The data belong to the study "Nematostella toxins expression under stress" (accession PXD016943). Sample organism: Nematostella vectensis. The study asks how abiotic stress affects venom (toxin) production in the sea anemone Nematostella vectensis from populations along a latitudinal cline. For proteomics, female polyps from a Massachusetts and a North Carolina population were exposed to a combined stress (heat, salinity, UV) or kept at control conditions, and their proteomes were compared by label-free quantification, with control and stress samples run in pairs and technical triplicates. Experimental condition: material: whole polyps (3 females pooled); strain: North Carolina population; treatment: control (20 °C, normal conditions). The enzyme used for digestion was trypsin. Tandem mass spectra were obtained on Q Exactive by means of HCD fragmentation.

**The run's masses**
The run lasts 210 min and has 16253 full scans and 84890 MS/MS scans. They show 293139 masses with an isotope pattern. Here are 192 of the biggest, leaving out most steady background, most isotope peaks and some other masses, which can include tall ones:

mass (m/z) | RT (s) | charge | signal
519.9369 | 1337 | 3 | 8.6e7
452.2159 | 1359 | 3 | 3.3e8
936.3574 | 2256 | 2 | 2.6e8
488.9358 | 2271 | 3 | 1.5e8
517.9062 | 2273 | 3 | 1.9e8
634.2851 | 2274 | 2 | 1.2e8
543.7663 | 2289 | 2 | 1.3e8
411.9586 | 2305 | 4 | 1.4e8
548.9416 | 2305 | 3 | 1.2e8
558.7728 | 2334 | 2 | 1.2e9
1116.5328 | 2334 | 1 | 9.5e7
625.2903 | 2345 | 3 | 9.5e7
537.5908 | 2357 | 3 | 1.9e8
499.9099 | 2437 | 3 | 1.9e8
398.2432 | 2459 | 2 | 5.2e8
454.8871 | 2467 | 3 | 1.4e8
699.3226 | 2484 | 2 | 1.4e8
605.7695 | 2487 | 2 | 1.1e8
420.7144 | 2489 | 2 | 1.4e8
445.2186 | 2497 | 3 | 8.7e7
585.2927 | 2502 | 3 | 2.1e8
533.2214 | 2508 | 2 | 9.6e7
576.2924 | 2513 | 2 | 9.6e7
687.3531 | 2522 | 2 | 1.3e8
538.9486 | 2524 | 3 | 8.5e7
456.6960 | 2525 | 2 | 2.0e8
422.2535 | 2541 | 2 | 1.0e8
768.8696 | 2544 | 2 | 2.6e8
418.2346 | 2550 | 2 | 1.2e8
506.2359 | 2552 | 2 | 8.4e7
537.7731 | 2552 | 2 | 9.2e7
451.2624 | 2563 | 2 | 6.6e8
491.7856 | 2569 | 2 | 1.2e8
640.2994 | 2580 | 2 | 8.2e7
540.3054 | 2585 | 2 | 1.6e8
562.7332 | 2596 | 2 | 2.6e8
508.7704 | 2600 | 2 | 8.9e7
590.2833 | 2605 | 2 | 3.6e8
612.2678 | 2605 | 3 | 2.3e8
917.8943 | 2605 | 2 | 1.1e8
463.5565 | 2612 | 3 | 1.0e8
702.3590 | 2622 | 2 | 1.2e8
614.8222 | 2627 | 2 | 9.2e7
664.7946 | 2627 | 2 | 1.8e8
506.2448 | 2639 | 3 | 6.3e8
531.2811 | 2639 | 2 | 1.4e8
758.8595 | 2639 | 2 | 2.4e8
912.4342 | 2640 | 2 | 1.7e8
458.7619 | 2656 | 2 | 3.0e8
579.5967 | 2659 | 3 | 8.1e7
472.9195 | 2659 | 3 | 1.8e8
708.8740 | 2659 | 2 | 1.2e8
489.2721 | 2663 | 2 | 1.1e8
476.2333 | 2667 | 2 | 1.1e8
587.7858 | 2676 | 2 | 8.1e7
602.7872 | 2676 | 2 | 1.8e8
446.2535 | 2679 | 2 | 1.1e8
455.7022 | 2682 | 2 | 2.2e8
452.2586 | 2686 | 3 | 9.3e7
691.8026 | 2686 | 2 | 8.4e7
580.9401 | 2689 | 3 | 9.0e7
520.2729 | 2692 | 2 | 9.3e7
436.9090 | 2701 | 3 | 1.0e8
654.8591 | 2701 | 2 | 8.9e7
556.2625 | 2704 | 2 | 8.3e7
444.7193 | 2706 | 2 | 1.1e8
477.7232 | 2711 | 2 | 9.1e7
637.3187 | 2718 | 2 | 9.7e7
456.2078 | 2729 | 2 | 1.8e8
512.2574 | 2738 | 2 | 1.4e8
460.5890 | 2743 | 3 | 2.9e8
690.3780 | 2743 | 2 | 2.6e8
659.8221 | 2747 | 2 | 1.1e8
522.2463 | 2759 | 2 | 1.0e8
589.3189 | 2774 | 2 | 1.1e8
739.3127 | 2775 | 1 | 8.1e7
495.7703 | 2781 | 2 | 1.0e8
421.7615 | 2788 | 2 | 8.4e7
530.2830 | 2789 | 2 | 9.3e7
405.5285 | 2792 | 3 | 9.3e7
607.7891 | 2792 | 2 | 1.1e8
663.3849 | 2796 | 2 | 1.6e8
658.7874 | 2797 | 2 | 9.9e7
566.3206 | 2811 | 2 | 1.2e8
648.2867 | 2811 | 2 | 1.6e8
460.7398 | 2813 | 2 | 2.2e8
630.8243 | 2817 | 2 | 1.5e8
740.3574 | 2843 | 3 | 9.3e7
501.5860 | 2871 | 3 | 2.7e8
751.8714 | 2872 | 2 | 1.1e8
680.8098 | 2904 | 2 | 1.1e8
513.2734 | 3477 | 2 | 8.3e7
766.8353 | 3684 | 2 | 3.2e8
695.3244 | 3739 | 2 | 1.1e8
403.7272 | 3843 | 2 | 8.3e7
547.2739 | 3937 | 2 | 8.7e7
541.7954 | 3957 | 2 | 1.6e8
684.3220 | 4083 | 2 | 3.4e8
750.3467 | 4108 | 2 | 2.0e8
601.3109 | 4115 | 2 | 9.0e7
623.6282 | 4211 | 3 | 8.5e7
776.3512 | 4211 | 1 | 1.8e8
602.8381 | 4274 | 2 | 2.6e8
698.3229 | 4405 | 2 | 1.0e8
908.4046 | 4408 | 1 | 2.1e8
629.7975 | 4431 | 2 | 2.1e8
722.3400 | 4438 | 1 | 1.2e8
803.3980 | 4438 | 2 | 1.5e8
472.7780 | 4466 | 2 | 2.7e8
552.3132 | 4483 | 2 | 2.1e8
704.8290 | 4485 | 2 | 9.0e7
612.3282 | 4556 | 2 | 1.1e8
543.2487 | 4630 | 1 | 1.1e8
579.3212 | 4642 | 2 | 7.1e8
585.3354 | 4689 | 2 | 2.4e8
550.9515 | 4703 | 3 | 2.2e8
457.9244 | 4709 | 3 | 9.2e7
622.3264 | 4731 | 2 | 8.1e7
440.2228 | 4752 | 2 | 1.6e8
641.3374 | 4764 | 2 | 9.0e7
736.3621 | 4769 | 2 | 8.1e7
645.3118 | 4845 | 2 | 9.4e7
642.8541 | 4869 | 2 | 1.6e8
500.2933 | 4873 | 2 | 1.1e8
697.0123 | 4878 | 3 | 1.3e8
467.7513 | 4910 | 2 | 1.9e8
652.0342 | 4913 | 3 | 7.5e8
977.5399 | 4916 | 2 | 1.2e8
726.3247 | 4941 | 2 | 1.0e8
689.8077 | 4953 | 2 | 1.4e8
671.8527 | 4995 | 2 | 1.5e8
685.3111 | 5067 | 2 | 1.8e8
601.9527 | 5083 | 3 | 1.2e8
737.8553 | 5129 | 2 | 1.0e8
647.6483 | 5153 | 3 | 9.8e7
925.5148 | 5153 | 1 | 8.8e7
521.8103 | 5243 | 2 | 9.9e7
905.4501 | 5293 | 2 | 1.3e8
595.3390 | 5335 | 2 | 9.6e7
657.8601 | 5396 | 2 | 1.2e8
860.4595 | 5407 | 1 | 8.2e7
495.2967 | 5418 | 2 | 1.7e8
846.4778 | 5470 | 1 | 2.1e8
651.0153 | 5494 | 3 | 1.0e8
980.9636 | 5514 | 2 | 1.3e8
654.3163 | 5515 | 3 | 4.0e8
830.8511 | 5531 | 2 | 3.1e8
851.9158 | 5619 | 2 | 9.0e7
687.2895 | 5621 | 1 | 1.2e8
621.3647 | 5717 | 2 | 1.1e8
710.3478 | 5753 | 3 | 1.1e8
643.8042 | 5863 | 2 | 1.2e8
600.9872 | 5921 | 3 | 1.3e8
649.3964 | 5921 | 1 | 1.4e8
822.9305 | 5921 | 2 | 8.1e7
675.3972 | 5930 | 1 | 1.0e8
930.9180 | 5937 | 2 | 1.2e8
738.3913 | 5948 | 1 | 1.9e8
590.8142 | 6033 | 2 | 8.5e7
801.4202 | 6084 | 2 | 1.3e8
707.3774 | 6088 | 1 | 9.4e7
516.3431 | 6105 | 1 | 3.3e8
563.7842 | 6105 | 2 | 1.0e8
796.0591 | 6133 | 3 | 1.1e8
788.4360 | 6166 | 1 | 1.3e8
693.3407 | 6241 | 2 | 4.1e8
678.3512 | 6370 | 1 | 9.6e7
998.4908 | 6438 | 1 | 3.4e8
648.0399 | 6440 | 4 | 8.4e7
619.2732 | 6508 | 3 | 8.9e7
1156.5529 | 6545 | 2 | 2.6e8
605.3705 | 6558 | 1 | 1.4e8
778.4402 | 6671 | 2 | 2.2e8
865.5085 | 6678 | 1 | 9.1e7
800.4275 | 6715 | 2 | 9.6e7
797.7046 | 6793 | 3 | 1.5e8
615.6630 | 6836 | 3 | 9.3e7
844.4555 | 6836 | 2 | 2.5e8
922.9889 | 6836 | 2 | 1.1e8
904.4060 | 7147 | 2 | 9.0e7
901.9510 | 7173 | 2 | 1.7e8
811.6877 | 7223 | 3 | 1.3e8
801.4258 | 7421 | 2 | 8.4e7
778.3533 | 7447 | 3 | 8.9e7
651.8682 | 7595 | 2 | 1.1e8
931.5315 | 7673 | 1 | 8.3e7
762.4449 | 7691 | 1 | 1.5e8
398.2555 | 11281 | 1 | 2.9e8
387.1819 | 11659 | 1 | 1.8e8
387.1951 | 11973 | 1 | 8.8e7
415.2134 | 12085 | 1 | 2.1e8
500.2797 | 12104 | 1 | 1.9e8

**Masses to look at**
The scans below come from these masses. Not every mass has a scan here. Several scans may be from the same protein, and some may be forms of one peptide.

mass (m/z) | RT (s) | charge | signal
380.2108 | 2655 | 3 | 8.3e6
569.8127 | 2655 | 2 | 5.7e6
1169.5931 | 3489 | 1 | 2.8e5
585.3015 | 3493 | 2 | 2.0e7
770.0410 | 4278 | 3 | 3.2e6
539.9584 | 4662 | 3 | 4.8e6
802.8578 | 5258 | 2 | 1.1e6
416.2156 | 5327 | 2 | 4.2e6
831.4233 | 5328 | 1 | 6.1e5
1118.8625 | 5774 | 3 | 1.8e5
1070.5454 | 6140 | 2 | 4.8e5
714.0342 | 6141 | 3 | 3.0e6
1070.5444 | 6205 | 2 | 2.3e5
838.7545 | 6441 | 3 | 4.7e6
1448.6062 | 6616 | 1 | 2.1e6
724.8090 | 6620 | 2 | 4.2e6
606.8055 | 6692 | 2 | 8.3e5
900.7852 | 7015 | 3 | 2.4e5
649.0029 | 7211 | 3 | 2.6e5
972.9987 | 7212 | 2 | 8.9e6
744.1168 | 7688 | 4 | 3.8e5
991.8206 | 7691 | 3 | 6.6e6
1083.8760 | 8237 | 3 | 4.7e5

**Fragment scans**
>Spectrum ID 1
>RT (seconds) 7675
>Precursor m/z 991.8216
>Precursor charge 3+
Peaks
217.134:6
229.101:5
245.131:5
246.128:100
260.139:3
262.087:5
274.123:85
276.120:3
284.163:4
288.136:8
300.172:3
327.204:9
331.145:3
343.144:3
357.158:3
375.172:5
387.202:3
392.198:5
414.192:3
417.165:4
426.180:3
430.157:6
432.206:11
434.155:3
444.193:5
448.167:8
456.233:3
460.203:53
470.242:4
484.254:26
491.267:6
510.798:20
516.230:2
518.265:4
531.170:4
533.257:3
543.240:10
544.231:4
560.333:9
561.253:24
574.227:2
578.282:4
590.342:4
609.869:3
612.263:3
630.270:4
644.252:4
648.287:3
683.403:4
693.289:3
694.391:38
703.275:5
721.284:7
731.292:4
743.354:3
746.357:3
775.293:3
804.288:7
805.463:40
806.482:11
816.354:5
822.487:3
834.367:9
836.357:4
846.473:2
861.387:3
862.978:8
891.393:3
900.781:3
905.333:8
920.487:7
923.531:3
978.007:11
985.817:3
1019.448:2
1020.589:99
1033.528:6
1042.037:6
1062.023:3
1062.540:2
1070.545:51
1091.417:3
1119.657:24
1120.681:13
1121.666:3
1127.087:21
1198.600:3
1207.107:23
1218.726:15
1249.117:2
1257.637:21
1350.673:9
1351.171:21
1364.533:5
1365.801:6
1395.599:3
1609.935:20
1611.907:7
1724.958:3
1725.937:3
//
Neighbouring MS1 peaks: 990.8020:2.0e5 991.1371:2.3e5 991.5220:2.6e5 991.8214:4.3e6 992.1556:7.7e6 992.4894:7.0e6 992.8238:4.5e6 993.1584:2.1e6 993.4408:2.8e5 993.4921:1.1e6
Best hit: C(cam)LWTC(cam)LGQDDDPFFVVPTKPLPPDR
Reliability: confident
Source protein: Uncharacterized protein (NEMVEDRAFT_v1g70038, A7S7J2)
Fragment ions: int PF-CO 217.13, int PF 245.13, a2 246.13, int WT-CO 260.14, int TC(cam) 262.09, b2 274.12, int WT 288.14, int LW 300.17, int PTK 327.20, int C(cam)LG 331.15, int TC(cam)L-H2O 357.16, int TC(cam)L 375.17, y3 387.20, int PFF 392.20, int WTC(cam)-H2O 430.16, a3 432.21, int WTC(cam) 448.17, b3 460.20, y4 484.25, int PFFV 491.27, y9++ 510.80, a4 533.26, b4-H2O 543.24, y10++ 560.33, b4 561.25, y11++ 609.87, y12++ 683.40, a5 693.29, y6 694.39, b5-H2O 703.28, b5 721.28, y14++ 805.46, b6-H2O 816.35, y7 822.49, b6 834.37, y15++ 862.98, b7 891.39, y23+++ 900.78, y16++ 920.49, y8 923.53, y17++ 978.01, prec-H2O+++ 985.82, b8 1019.45, y9 1020.59, y18-NH3++ 1033.53, y18++ 1042.04, y19-NH3++ 1062.02, y19++ 1070.55, y10 1119.66, y20++ 1127.09, y21-NH3++ 1198.60, y21++ 1207.11, y11 1218.73, y22-NH3++ 1249.12, y22++ 1257.64, y23++ 1350.67, y23++ iso1 1351.17, b11 1364.53, y12 1365.80, y15 1724.96

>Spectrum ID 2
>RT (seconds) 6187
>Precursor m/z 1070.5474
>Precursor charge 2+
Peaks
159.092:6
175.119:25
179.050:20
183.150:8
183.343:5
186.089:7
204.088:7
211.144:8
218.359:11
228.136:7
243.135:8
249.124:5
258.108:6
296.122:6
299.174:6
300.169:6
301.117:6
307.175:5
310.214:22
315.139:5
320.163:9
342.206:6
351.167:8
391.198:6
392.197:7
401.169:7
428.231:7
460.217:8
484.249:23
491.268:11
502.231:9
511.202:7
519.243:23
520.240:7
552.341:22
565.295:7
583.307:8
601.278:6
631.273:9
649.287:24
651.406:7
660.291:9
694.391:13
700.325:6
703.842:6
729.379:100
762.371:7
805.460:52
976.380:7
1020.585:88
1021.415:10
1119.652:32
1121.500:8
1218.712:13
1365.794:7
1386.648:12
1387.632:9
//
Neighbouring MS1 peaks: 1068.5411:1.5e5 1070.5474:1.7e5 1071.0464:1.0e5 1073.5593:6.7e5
Against scan 1, this peptide measures about 833.36 Da lighter. The peaks in common include that scan's y4, y6, y9, y10, y11, y12 and y14++. Shifted by that mass: scan 1's b8 to 186.09 (b2 here).
Best hit: GQDDDPFFVVPTKPLPPDR
Reliability: confident
Source protein: Uncharacterized protein (NEMVEDRAFT_v1g70038, A7S7J2)
Fragment ions: y1 175.12, b2 186.09, b3 301.12, int PFF 392.20, y4 484.25, int PFFV 491.27, y6 694.39, y14++ 805.46, y9 1020.59, b9 1021.42, y10 1119.65, y11 1218.71, y12 1365.79

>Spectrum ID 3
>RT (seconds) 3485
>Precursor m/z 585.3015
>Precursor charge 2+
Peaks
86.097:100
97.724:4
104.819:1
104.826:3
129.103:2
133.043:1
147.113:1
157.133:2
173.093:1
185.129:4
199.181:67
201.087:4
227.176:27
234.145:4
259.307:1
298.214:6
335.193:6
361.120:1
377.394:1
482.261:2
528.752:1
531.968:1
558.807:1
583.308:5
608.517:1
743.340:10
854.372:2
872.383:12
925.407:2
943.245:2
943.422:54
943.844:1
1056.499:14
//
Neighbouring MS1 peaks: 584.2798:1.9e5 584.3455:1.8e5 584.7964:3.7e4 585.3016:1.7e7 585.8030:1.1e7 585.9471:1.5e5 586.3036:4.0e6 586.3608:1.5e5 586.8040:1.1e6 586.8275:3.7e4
Best hit: ILAEC(cam)TFTSK
Reliability: confident
Source protein: Uncharacterized protein (NEMVEDRAFT_v1g70038, A7S7J2)
Fragment ions: Imm-L/I 86.10, y1-H2O 129.10, Imm-C(cam) 133.04, y1 147.11, int LA-CO 157.13, int AE-CO 173.09, int LA 185.13, a2 199.18, int AE 201.09, b2 227.18, y2 234.15, b3 298.21, y3 335.19, int AEC(cam) 361.12, y4 482.26, y9++ 528.75, y5 583.31, y6 743.34, y7-H2O 854.37, y7 872.38, y8-H2O 925.41, y8 943.42, y9 1056.50

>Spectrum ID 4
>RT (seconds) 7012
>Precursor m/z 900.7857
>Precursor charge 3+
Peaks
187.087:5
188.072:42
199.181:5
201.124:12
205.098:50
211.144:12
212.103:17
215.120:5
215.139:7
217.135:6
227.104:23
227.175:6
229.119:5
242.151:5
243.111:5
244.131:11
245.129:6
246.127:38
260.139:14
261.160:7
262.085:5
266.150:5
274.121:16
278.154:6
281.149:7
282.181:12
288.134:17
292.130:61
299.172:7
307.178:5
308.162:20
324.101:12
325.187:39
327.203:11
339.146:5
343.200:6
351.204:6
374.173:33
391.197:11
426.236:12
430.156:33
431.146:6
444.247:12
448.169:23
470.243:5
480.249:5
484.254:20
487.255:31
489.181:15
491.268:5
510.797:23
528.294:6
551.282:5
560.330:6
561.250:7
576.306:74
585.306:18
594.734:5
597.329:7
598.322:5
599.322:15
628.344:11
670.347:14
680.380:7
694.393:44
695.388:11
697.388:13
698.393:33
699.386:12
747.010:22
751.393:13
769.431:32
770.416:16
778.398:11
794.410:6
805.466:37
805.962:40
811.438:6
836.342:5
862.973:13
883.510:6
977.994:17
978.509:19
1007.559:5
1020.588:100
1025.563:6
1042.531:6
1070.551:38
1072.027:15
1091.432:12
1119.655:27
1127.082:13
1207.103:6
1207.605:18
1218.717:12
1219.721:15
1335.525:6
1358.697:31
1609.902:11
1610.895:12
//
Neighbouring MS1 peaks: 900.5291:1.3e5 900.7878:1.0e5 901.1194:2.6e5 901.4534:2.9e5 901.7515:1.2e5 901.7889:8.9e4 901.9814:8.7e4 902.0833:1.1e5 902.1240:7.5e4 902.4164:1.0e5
Against scan 1, the neutral mass is about 273.11 Da lighter. Shared peaks include scan 1's y10++, y11, y14++, y15++, y17++, y19++, y20++ and y21++. Shifted by that mass: scan 1's b5 to 448.17 (b3 here), b6 to 561.25 (b4 here), b11 to 1091.43 (b9 here).
Best hit: WTC(cam)LGQDDDPFFVVPTKPLPPDR
Reliability: confident
Source protein: Uncharacterized protein (NEMVEDRAFT_v1g70038, A7S7J2)
Fragment ions: a2 260.14, b2 288.13, y5++ 299.17, int PTK 327.20, b3-H2O 430.16, b3 448.17, y4 484.25, int PFFV 491.27, y9++ 510.80, y10++ 560.33, b4 561.25, y5 597.33, y6 694.39, y14++ 805.47, y14++ iso1 805.96, y15++ 862.97, y17++ 977.99, y9 1020.59, y19++ 1070.55, b9 1091.43, y10 1119.66, y20++ 1127.08, y21++ 1207.10, y11 1218.72, y11 iso1 1219.72, b11 1335.53, y14 1609.90, y14 iso1 1610.90

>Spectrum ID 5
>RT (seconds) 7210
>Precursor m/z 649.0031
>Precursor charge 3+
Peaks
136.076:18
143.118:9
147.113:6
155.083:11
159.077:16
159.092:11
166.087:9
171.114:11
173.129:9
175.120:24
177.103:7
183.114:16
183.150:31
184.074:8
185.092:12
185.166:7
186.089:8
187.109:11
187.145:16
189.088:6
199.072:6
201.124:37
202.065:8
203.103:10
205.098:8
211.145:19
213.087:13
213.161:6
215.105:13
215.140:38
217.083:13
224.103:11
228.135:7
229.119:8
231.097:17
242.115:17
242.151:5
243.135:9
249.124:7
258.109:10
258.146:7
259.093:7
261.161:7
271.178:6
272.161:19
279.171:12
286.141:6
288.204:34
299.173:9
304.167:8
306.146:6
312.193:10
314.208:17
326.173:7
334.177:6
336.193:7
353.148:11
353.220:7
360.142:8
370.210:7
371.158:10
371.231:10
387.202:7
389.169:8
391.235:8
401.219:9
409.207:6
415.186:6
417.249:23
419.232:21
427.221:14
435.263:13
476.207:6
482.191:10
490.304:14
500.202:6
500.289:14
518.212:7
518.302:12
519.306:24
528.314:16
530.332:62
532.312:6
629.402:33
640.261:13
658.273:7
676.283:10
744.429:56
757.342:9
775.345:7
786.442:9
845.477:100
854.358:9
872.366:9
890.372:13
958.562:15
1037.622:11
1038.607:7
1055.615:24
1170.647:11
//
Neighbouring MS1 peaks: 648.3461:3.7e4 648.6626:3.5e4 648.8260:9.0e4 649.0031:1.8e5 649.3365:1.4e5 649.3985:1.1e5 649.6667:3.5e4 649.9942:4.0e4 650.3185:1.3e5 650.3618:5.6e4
Best hit: GTTEESAVDPLTDVIELR
Reliability: confident
Source protein: Uncharacterized protein (NEMVEDRAFT_v1g70038, A7S7J2)
Fragment ions: b2 159.08, y1 175.12, b3-H2O 242.12, int SAV 258.15, y2-NH3 271.18, int AVD 286.14, y2 288.20, int PLT 312.19, int DPL 326.17, int TEE 360.14, b4-H2O 371.16, b4 389.17, y3 417.25, int DPLT 427.22, b5-H2O 500.20, b5 518.21, y9-H2O++ 519.31, y9++ 528.31, y4 530.33, y5 629.40, b7-H2O 658.27, b7 676.28, y6 744.43, b8-H2O 757.34, b8 775.35, y7 845.48, b9-H2O 872.37, b9 890.37, y8 958.56, y9 1055.62, y10 1170.65

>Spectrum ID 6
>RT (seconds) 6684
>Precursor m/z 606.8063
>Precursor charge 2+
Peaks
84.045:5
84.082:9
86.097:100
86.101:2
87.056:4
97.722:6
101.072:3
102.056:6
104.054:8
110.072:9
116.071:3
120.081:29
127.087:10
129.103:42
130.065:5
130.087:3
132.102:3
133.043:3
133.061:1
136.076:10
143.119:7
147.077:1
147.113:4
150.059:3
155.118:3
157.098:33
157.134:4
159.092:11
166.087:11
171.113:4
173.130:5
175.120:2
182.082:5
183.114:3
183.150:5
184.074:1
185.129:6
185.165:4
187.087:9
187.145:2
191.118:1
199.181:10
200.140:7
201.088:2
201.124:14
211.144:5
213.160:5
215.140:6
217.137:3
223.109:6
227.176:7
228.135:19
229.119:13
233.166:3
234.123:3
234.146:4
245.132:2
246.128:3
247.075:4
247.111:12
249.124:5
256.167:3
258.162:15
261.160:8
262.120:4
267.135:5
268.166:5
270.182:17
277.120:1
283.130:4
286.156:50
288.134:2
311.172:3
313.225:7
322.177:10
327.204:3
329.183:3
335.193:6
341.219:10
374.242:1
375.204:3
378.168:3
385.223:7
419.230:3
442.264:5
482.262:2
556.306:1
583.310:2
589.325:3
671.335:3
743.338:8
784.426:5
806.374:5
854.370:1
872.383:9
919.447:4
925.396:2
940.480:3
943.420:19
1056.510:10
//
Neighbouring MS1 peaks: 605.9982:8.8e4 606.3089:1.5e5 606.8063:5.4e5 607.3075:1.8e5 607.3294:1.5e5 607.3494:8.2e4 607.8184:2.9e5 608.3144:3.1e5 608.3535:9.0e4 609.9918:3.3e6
Compared with scan 3, the neutral mass is about 43.01 Da heavier. Shared peaks include scan 3's y2, y3, y4, y5, y6, y7, y8 and y9. Moved by the same mass: that scan's b2 to 270.18, b3 to 341.22.
Best hit: (carb)-ILAEC(cam)TFTSK
Reliability: probable
Source protein: Uncharacterized protein (NEMVEDRAFT_v1g70038, A7S7J2)
Fragment ions: Imm-E-H2O 84.05, Imm-K-NH3 84.08, Imm-L/I 86.10, Imm-E 102.06, Imm-F 120.08, a1 129.10, y1-NH3 130.09, Imm-C(cam) 133.04, y1 147.11, b1 157.10, y2 234.15, b2 270.18, a3 313.23, y3 335.19, b3 341.22, y4 482.26, y5 583.31, y6 743.34, y7-H2O 854.37, y7 872.38, y8 943.42, y9 1056.51

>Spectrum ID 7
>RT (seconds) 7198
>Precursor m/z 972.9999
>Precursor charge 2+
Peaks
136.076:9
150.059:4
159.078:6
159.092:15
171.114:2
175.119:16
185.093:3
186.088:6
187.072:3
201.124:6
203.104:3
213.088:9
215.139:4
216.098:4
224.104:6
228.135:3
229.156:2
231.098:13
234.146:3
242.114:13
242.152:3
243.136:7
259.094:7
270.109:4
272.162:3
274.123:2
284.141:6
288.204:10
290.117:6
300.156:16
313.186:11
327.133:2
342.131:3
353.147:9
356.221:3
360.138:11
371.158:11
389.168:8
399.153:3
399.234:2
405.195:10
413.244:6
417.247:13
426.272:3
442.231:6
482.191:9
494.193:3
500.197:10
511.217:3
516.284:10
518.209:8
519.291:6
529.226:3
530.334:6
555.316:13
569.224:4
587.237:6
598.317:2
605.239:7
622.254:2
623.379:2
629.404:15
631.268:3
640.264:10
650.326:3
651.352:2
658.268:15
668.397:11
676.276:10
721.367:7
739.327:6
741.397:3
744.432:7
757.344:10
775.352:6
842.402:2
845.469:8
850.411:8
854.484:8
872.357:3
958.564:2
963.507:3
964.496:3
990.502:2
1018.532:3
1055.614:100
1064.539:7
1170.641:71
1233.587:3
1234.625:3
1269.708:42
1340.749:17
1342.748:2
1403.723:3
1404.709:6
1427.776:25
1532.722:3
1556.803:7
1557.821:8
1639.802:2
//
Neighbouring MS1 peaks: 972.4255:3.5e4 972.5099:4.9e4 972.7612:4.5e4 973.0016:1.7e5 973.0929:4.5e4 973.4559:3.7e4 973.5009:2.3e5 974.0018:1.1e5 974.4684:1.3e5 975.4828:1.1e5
The same neutral mass as scan 5, at another charge and at about the same time. Shared peaks include scan 5's y3, y4, y5, y6, y7, y8, y9 and y10.
Best hit: GTTEESAVDPLTDVIELR
Reliability: confident
Source protein: Uncharacterized protein (NEMVEDRAFT_v1g70038, A7S7J2)
Fragment ions: b2 159.08, int AV 171.11, y1 175.12, int DP-CO 185.09, int TT 203.10, int DP 213.09, int LT 215.14, int TE 231.10, b3-H2O 242.11, int IE 243.14, int EE 259.09, y2 288.20, int IEL 356.22, b4-H2O 371.16, b4 389.17, y3-H2O 399.23, y3 417.25, b5-H2O 500.20, b5 518.21, y4 530.33, b6-H2O 587.24, b6 605.24, y5 629.40, b7-H2O 658.27, b7 676.28, y6 744.43, b8-H2O 757.34, b8 775.35, y7 845.47, b9-H2O 872.36, y8 958.56, prec-NH3++ 964.50, y9 1055.61, y10 1170.64, y11 1269.71, y12 1340.75, y13 1427.78, y14 1556.80, b16-H2O 1639.80

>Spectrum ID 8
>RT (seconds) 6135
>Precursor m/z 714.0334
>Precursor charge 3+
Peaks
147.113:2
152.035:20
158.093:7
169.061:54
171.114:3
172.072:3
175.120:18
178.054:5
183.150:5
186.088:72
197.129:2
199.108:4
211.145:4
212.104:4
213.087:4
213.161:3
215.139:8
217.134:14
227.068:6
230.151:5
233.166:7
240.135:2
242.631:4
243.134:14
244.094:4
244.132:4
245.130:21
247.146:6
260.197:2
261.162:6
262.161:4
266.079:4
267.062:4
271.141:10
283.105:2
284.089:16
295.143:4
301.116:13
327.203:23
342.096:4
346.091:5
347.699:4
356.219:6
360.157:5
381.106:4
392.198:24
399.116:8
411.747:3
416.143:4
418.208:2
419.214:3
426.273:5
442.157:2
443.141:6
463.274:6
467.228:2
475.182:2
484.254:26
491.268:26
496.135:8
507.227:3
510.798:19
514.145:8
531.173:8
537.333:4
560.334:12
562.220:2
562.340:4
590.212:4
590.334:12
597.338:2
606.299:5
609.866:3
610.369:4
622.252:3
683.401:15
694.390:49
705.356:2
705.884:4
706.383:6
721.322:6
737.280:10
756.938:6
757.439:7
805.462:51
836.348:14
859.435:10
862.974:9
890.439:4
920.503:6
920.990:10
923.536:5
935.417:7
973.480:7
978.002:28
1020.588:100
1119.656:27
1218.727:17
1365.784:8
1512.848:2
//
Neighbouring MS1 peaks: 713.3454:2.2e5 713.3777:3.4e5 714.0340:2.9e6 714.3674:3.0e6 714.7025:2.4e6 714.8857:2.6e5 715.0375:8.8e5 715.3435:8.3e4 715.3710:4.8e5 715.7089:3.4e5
The same neutral mass as scan 2, at another charge. Shared peaks include that scan's y1, y4, y6, y9, y10, y11, y12 and y14++.
Best hit: GQDDDPFFVVPTKPLPPDR
Reliability: confident
Source protein: Uncharacterized protein (NEMVEDRAFT_v1g70038, A7S7J2)
Fragment ions: a2 158.09, b2-NH3 169.06, int PT-CO 171.11, y1 175.12, int PL-CO 183.15, b2 186.09, int VP 197.13, int PT 199.11, int PL 211.15, int DP 213.09, int PF-CO 217.13, int TK 230.15, y4++ 242.63, int QD 244.09, int PF 245.13, int FV 247.15, b3-H2O 283.11, b3-NH3 284.09, int FF 295.14, b3 301.12, int PTK 327.20, int DDD 346.09, y6++ 347.70, int DPF 360.16, int PFF 392.20, b4-NH3 399.12, y7++ 411.75, b4 416.14, int VPTK 426.27, int DDDP 443.14, y4-NH3 467.23, int DDPF 475.18, y4 484.25, int PFFV 491.27, int DPFF 507.23, y9++ 510.80, b5-NH3 514.15, b5 531.17, y10++ 560.33, int PFFVV 590.33, y5 597.34, y11++ 609.87, y11++ iso1 610.37, y12++ 683.40, y6 694.39, y13++ 756.94, y13++ iso1 757.44, y14++ 805.46, y15++ 862.97, y8 923.54, y17++ 978.00, y9 1020.59, y10 1119.66, y11 1218.73, y12 1365.78

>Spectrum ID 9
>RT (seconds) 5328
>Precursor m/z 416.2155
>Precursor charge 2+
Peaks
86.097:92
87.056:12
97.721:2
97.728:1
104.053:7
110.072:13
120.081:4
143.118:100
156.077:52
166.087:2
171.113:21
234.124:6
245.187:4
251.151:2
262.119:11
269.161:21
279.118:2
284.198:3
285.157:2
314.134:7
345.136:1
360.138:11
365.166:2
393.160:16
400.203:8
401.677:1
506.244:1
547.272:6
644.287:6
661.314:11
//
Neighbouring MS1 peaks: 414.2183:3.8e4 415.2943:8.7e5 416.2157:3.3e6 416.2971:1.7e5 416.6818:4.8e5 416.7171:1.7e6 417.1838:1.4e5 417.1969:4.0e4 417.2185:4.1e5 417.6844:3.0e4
Best hit: GLNFMIH
Reliability: confident
Source protein: Uncharacterized protein (NEMVEDRAFT_v1g70038, A7S7J2)
Fragment ions: Imm-L/I 86.10, Imm-N 87.06, Imm-M 104.05, Imm-H 110.07, Imm-F 120.08, a2 143.12, y1 156.08, b2 171.11, int NF-CO 234.12, y2-H2O 251.15, int NF 262.12, y2 269.16, int FM 279.12, b3 285.16, int NFM 393.16, y3 400.20, int LNFM 506.24, y4 547.27, y5-NH3 644.29, y5 661.31

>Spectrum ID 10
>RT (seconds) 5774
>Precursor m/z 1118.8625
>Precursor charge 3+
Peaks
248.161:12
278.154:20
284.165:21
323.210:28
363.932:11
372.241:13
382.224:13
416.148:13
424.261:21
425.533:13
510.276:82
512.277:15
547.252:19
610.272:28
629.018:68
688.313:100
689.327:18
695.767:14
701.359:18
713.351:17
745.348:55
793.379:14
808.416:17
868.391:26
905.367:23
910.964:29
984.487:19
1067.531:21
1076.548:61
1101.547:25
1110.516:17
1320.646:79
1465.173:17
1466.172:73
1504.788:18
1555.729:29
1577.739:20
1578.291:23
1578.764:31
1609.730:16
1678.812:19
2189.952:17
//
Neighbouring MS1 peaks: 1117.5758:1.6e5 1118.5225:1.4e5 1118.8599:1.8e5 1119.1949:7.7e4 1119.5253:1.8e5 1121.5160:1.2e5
Best hit: TPPKPVDEDEEHPEWFVPEMHLSNYTTK as its M+2 isotope
Reliability: possible
Source protein: Uncharacterized protein (NEMVEDRAFT_v1g70038, A7S7J2), if the peptide is right
Fragment ions: y2 248.16, b3-H2O 278.15, int PPK 323.21, b4 424.26, y4 512.28, b11-H2O++ 610.27, y12-H2O++ 701.36, y6 713.35, y7-H2O 808.42, y9-H2O 1076.55, y11 1320.65, y24++ 1465.17, y26++ 1577.74

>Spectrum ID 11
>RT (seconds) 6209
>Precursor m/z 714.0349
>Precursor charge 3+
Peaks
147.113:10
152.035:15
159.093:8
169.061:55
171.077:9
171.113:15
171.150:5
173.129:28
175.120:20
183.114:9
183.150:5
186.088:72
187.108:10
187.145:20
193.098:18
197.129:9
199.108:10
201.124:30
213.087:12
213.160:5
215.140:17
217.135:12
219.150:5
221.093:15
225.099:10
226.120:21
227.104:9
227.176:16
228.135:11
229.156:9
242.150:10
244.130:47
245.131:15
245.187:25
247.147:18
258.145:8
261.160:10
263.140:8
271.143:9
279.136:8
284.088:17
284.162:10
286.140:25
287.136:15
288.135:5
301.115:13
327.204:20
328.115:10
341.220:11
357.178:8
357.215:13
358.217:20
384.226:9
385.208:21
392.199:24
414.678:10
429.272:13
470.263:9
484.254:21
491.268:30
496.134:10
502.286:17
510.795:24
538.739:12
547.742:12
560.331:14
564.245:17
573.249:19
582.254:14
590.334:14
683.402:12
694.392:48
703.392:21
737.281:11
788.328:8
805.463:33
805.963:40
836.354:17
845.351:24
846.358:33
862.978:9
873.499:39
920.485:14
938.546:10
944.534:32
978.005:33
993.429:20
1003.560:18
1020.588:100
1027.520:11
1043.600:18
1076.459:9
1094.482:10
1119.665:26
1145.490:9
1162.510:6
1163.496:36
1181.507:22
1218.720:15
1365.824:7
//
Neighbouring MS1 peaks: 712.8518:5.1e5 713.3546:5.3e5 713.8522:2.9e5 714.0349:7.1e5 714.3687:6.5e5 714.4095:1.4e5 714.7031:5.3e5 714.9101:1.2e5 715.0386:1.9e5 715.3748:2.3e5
The same neutral mass as scan 2, in a different charge state and at about the same time. The peaks in common include scan 2's b3, y1, y4, y6, y9, y10, y11 and y14++.
Best hit: GQDDDPFFVVPTKPLPPDR
Reliability: confident
Source protein: Uncharacterized protein (NEMVEDRAFT_v1g70038, A7S7J2)
Fragment ions: b2-NH3 169.06, y1 175.12, b2 186.09, b3-NH3 284.09, b3 301.12, int PTK 327.20, int DDP 328.12, int PFF 392.20, y4 484.25, int PFFV 491.27, y9-NH3++ 502.29, y9++ 510.80, y10++ 560.33, int PFFVV 590.33, y12++ 683.40, y6 694.39, y14++ 805.46, y14++ iso1 805.96, y15++ 862.98, y16++ 920.49, y17++ 978.01, y9-NH3 1003.56, y9 1020.59, y10 1119.67, y11 1218.72

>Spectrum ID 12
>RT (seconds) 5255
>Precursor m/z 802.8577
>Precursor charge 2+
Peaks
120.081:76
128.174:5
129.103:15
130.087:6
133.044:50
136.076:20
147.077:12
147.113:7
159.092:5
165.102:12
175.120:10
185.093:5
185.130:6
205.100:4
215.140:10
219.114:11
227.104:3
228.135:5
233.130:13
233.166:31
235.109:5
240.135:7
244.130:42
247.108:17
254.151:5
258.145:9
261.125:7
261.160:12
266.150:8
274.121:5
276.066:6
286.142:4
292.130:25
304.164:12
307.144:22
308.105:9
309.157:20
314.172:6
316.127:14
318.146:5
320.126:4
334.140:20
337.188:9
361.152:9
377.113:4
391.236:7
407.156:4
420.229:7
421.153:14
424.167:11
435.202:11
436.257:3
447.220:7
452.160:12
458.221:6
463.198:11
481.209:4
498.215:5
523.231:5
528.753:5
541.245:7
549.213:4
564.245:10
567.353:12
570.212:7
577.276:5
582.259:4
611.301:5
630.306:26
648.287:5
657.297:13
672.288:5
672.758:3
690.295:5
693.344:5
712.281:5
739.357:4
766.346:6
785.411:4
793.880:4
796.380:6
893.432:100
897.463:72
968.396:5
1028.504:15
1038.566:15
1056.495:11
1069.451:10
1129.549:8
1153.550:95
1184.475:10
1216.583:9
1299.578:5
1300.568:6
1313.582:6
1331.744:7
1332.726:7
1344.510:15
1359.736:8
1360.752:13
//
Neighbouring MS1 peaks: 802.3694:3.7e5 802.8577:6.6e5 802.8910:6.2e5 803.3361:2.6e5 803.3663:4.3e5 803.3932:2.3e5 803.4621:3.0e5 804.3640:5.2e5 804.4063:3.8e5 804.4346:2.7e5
Best hit: SGFC(cam)PYPGGAIC(cam)YR
Reliability: confident
Source protein: Uncharacterized protein (NEMVEDRAFT_v1g70038, A7S7J2)
Fragment ions: Imm-F 120.08, Imm-C(cam) 133.04, Imm-Y 136.08, y1 175.12, b3-H2O 274.12, b3 292.13, int YPG 318.15, int C(cam)PY 421.15, a4 424.17, y8++ 447.22, b4 452.16, y3 498.22, y9++ 528.75, b5 549.21, y10++ 577.28, y4 611.30, y11++ 657.30, b6 712.28, y6 739.36, y7 796.38, y8 893.43, y9 1056.50, y10 1153.55, y11 1313.58
Likely also present: LFC(cam)DTC(cam)DC(cam)LIC(cam)K, charge 2, m/z 802.83; its peaks: y1 147.11, b2 261.16, y2 307.14, y3 420.23, y5 693.34, y7 968.40, y8 1069.45, y9 1184.48, y10 1344.51

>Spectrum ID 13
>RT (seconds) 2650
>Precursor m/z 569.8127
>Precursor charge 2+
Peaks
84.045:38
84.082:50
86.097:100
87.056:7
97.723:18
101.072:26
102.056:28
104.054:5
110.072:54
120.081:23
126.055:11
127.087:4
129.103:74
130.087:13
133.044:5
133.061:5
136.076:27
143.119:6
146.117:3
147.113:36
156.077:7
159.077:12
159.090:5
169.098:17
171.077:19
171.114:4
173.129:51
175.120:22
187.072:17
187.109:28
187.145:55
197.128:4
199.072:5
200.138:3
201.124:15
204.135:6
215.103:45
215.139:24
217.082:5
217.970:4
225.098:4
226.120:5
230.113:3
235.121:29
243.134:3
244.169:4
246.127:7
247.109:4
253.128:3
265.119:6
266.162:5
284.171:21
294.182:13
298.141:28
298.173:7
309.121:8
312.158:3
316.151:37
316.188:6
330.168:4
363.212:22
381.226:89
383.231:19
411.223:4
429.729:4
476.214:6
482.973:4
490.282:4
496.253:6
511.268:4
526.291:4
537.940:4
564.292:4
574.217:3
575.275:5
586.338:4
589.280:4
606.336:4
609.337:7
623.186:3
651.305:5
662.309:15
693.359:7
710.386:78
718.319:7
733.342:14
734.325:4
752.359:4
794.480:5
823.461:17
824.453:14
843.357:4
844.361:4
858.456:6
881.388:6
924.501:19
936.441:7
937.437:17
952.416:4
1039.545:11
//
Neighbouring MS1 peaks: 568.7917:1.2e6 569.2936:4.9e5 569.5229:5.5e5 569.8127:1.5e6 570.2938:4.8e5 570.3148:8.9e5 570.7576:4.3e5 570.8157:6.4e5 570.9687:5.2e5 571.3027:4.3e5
Best hit: VDTITIDPHK
Reliability: confident
Source protein: Uncharacterized protein (NEMVEDRAFT_v1g70038, A7S7J2)
Fragment ions: Imm-K-NH3 84.08, Imm-L/I 86.10, Imm-H 110.07, y1-H2O 129.10, y1-NH3 130.09, y1 147.11, a2 187.11, b2 215.10, y2-H2O 266.16, y2 284.17, b3-H2O 298.14, int DTI-H2O 312.16, b3 316.15, int TIT 316.19, int DTI 330.17, y3-H2O 363.21, y3 381.23, b4-H2O 411.22, y4 496.25, y9-H2O++ 511.27, y5 609.34, y6-NH3 693.36, y6 710.39, y9 1039.55

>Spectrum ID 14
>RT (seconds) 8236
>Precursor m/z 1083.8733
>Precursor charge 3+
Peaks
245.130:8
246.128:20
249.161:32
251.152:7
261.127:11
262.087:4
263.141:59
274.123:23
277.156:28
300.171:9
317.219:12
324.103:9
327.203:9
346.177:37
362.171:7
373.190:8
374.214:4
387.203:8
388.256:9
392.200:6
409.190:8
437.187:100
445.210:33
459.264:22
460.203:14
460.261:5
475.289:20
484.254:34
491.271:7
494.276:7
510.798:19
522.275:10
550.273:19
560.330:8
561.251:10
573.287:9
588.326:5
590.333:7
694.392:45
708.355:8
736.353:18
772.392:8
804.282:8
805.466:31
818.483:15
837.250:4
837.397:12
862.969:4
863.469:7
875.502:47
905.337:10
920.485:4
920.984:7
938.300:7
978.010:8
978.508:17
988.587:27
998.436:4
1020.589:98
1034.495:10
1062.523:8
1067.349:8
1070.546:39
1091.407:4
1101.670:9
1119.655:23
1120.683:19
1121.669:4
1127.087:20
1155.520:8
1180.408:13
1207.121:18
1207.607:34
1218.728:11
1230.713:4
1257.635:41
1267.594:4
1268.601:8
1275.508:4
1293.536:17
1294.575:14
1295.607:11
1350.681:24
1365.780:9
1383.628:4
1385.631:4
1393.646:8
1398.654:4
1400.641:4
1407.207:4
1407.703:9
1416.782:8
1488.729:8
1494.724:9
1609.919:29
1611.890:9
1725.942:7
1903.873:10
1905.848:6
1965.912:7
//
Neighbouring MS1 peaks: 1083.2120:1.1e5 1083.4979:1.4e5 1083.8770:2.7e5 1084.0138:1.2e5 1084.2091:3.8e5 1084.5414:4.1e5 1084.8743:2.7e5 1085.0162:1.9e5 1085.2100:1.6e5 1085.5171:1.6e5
Relative to scan 1, this peptide measures about 276.16 Da heavier. Shared peaks include that scan's y14++, y15++, y16++, y17++, y19++, y20++, y22++ and y23++. Moved by the same mass: scan 1's b2 to 550.27 (b4 here), b3 to 736.35 (b5 here), b4 to 837.40 (b6 here), b8 to 1295.61 (b10 here).
Best hit: LYC(cam)LWTC(cam)LGQDDDPFFVVPTKPLPPDR
Reliability: confident
Source protein: Uncharacterized protein (NEMVEDRAFT_v1g70038, A7S7J2)
Fragment ions: int PF 245.13, int C(cam)L-CO 246.13, a2 249.16, int TC(cam) 262.09, int C(cam)L 274.12, b2 277.16, int LW 300.17, int YC(cam) 324.10, int PTK 327.20, y3 387.20, int PFF 392.20, a3 409.19, b3 437.19, int C(cam)LW 460.20, y4 484.25, int PFFV 491.27, y9++ 510.80, a4 522.28, b4 550.27, y10++ 560.33, int C(cam)LWT 561.25, int PFFVV 590.33, y6 694.39, a5 708.36, b5 736.35, y14++ 805.47, b6 837.40, y15++ 862.97, y15++ iso1 863.47, y16++ 920.49, y16++ iso1 920.98, y17++ 978.01, y17++ iso1 978.51, y9 1020.59, y19++ 1070.55, y10 1119.66, y20++ 1127.09, y11 1218.73, y22++ 1257.64, b10 1295.61, y23++ 1350.68, y12 1365.78, y24++ 1407.21, y24++ iso1 1407.70, y14 1609.92

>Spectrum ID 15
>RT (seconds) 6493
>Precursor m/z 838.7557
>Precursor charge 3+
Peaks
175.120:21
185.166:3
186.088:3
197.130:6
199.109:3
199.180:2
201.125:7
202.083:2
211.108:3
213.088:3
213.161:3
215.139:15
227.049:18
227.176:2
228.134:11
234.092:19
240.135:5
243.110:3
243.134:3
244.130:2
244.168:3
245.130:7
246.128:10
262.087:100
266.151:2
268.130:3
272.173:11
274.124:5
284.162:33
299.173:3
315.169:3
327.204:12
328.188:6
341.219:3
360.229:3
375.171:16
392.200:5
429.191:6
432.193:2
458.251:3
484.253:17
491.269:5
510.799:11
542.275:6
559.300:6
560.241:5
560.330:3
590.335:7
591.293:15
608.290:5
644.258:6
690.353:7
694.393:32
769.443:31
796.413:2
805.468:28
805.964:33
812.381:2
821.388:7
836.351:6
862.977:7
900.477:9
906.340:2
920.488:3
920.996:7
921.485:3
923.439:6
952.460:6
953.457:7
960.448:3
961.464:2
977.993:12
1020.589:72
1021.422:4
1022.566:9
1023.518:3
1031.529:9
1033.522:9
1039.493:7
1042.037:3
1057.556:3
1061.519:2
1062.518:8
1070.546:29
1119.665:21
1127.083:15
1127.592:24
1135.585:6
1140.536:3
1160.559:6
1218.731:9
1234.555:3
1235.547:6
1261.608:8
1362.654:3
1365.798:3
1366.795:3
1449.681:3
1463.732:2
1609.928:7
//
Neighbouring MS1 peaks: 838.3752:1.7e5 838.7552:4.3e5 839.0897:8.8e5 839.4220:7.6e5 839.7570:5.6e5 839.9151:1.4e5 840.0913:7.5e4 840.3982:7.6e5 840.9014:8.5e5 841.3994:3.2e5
Compared with scan 4, the neutral mass is about 186.09 Da lighter. The peaks in common include that scan's y10++, y11, y14, y14++, y15++, y17++, y19++ and y20++. Shifted by that mass: scan 4's b3 to 262.09 (b2 here).
Best hit: TC(cam)LGQDDDPFFVVPTKPLPPDR
Reliability: confident
Source protein: Uncharacterized protein (NEMVEDRAFT_v1g70038, A7S7J2)
Fragment ions: y1 175.12, int GQ 186.09, int VP 197.13, int PT 199.11, int DP 213.09, a2 234.09, int PF 245.13, int C(cam)L-CO 246.13, b2 262.09, int C(cam)L 274.12, y5++ 299.17, int PTK 327.20, b3 375.17, int PFF 392.20, b4 432.19, y4 484.25, int PFFV 491.27, y9++ 510.80, y10++ 560.33, int PFFVV 590.34, y6 694.39, y14++ 805.47, y14++ iso1 805.96, y15++ 862.98, y16++ 920.49, y16++ iso1 921.00, y17++ 977.99, y9 1020.59, y18-NH3++ 1033.52, y18++ 1042.04, y19++ 1070.55, y10 1119.67, y20++ 1127.08, y20++ iso1 1127.59, y11 1218.73, y12 1365.80, y12 iso1 1366.80, y14 1609.93

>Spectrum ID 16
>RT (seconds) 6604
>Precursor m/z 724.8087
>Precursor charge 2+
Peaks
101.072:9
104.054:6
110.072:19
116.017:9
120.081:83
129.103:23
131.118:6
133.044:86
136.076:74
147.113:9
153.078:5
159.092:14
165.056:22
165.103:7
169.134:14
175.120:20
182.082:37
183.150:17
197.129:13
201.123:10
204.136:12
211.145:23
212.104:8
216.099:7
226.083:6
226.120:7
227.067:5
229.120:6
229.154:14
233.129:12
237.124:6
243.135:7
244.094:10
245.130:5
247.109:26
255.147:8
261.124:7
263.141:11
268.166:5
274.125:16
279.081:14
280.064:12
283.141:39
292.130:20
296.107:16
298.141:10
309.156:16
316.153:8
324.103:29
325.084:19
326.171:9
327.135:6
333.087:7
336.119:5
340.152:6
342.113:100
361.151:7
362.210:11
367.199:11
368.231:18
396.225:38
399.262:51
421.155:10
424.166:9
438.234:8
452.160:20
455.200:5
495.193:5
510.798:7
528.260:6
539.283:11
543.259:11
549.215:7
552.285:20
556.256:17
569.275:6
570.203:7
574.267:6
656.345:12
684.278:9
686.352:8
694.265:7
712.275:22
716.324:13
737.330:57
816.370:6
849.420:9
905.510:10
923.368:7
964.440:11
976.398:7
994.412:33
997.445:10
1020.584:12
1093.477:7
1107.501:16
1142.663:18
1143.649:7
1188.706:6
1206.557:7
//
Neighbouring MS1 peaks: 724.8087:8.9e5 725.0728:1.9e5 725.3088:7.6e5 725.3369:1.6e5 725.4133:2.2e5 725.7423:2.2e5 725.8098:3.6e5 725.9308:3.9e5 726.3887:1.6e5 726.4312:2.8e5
Against scan 12, the neutral mass is about 156.10 Da lighter. Shared peaks include scan 12's b3, b4, b5 and b6. Moved by the same mass: that scan's y3 to 342.11 (y2 here), y4 to 455.20 (y3 here), y8 to 737.33 (y7 here), y10 to 997.45 (y9 here).
Best hit: SGFC(cam)PYPGGAIC(cam)Y
Reliability: confident
Source protein: Uncharacterized protein (NEMVEDRAFT_v1g70038, A7S7J2)
Fragment ions: Imm-F 120.08, Imm-C(cam) 133.04, Imm-Y 136.08, y1 182.08, int PGG 212.10, int PGGA 283.14, b3 292.13, y2-H2O 324.10, y2 342.11, int PGGAI 396.23, int C(cam)PY 421.16, a4 424.17, b4 452.16, y3 455.20, int PYPGGA 543.26, b5 549.22, int PGGAIC(cam) 556.26, b6-H2O 694.27, b6 712.28, y7 737.33, b9 923.37, b10-H2O 976.40, b10 994.41, y9 997.45, b11 1107.50

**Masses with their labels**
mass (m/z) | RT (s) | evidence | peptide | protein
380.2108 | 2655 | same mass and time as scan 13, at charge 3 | VDTITIDPHK | Uncharacterized protein (A7S7J2)
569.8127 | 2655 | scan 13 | VDTITIDPHK | Uncharacterized protein (A7S7J2)
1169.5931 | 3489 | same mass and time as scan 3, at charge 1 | ILAEC(cam)TFTSK | Uncharacterized protein (A7S7J2)
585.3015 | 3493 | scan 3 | ILAEC(cam)TFTSK | Uncharacterized protein (A7S7J2)
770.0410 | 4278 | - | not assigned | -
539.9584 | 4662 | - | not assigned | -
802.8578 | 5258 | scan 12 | SGFC(cam)PYPGGAIC(cam)YR | Uncharacterized protein (A7S7J2)
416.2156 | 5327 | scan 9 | GLNFMIH | Uncharacterized protein (A7S7J2)
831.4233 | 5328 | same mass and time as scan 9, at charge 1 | GLNFMIH | Uncharacterized protein (A7S7J2)
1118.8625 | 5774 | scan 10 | TPPKPVDEDEEHPEWFVPEMHLSNYTTK as its M+2 isotope (uncertain) | Uncharacterized protein (A7S7J2), if the peptide is right
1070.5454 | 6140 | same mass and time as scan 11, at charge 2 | GQDDDPFFVVPTKPLPPDR | Uncharacterized protein (A7S7J2)
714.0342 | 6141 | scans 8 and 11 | GQDDDPFFVVPTKPLPPDR | Uncharacterized protein (A7S7J2)
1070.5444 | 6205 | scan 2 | GQDDDPFFVVPTKPLPPDR | Uncharacterized protein (A7S7J2)
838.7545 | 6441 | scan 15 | TC(cam)LGQDDDPFFVVPTKPLPPDR | Uncharacterized protein (A7S7J2)
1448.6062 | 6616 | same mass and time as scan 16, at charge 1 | SGFC(cam)PYPGGAIC(cam)Y | Uncharacterized protein (A7S7J2)
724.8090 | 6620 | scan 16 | SGFC(cam)PYPGGAIC(cam)Y | Uncharacterized protein (A7S7J2)
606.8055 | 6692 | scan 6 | (carb)-ILAEC(cam)TFTSK | Uncharacterized protein (A7S7J2)
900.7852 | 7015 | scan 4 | WTC(cam)LGQDDDPFFVVPTKPLPPDR | Uncharacterized protein (A7S7J2)
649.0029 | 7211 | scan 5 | GTTEESAVDPLTDVIELR | Uncharacterized protein (A7S7J2)
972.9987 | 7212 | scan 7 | GTTEESAVDPLTDVIELR | Uncharacterized protein (A7S7J2)
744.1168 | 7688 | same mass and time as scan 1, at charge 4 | C(cam)LWTC(cam)LGQDDDPFFVVPTKPLPPDR | Uncharacterized protein (A7S7J2)
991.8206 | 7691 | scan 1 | C(cam)LWTC(cam)LGQDDDPFFVVPTKPLPPDR | Uncharacterized protein (A7S7J2)
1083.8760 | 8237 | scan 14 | LYC(cam)LWTC(cam)LGQDDDPFFVVPTKPLPPDR | Uncharacterized protein (A7S7J2)

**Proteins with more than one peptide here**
- Scans 1, 2, 3, 4, 5, 6, 7, 8, 9, 11, 12, 13, 14, 15 and 16: 11 peptides of Uncharacterized protein (NEMVEDRAFT_v1g70038, A7S7J2). These scans cover residues 340-357, 364-370, 420-443, 500-509 and 511-537 of its 586 residues. Scan 10 may belong here too.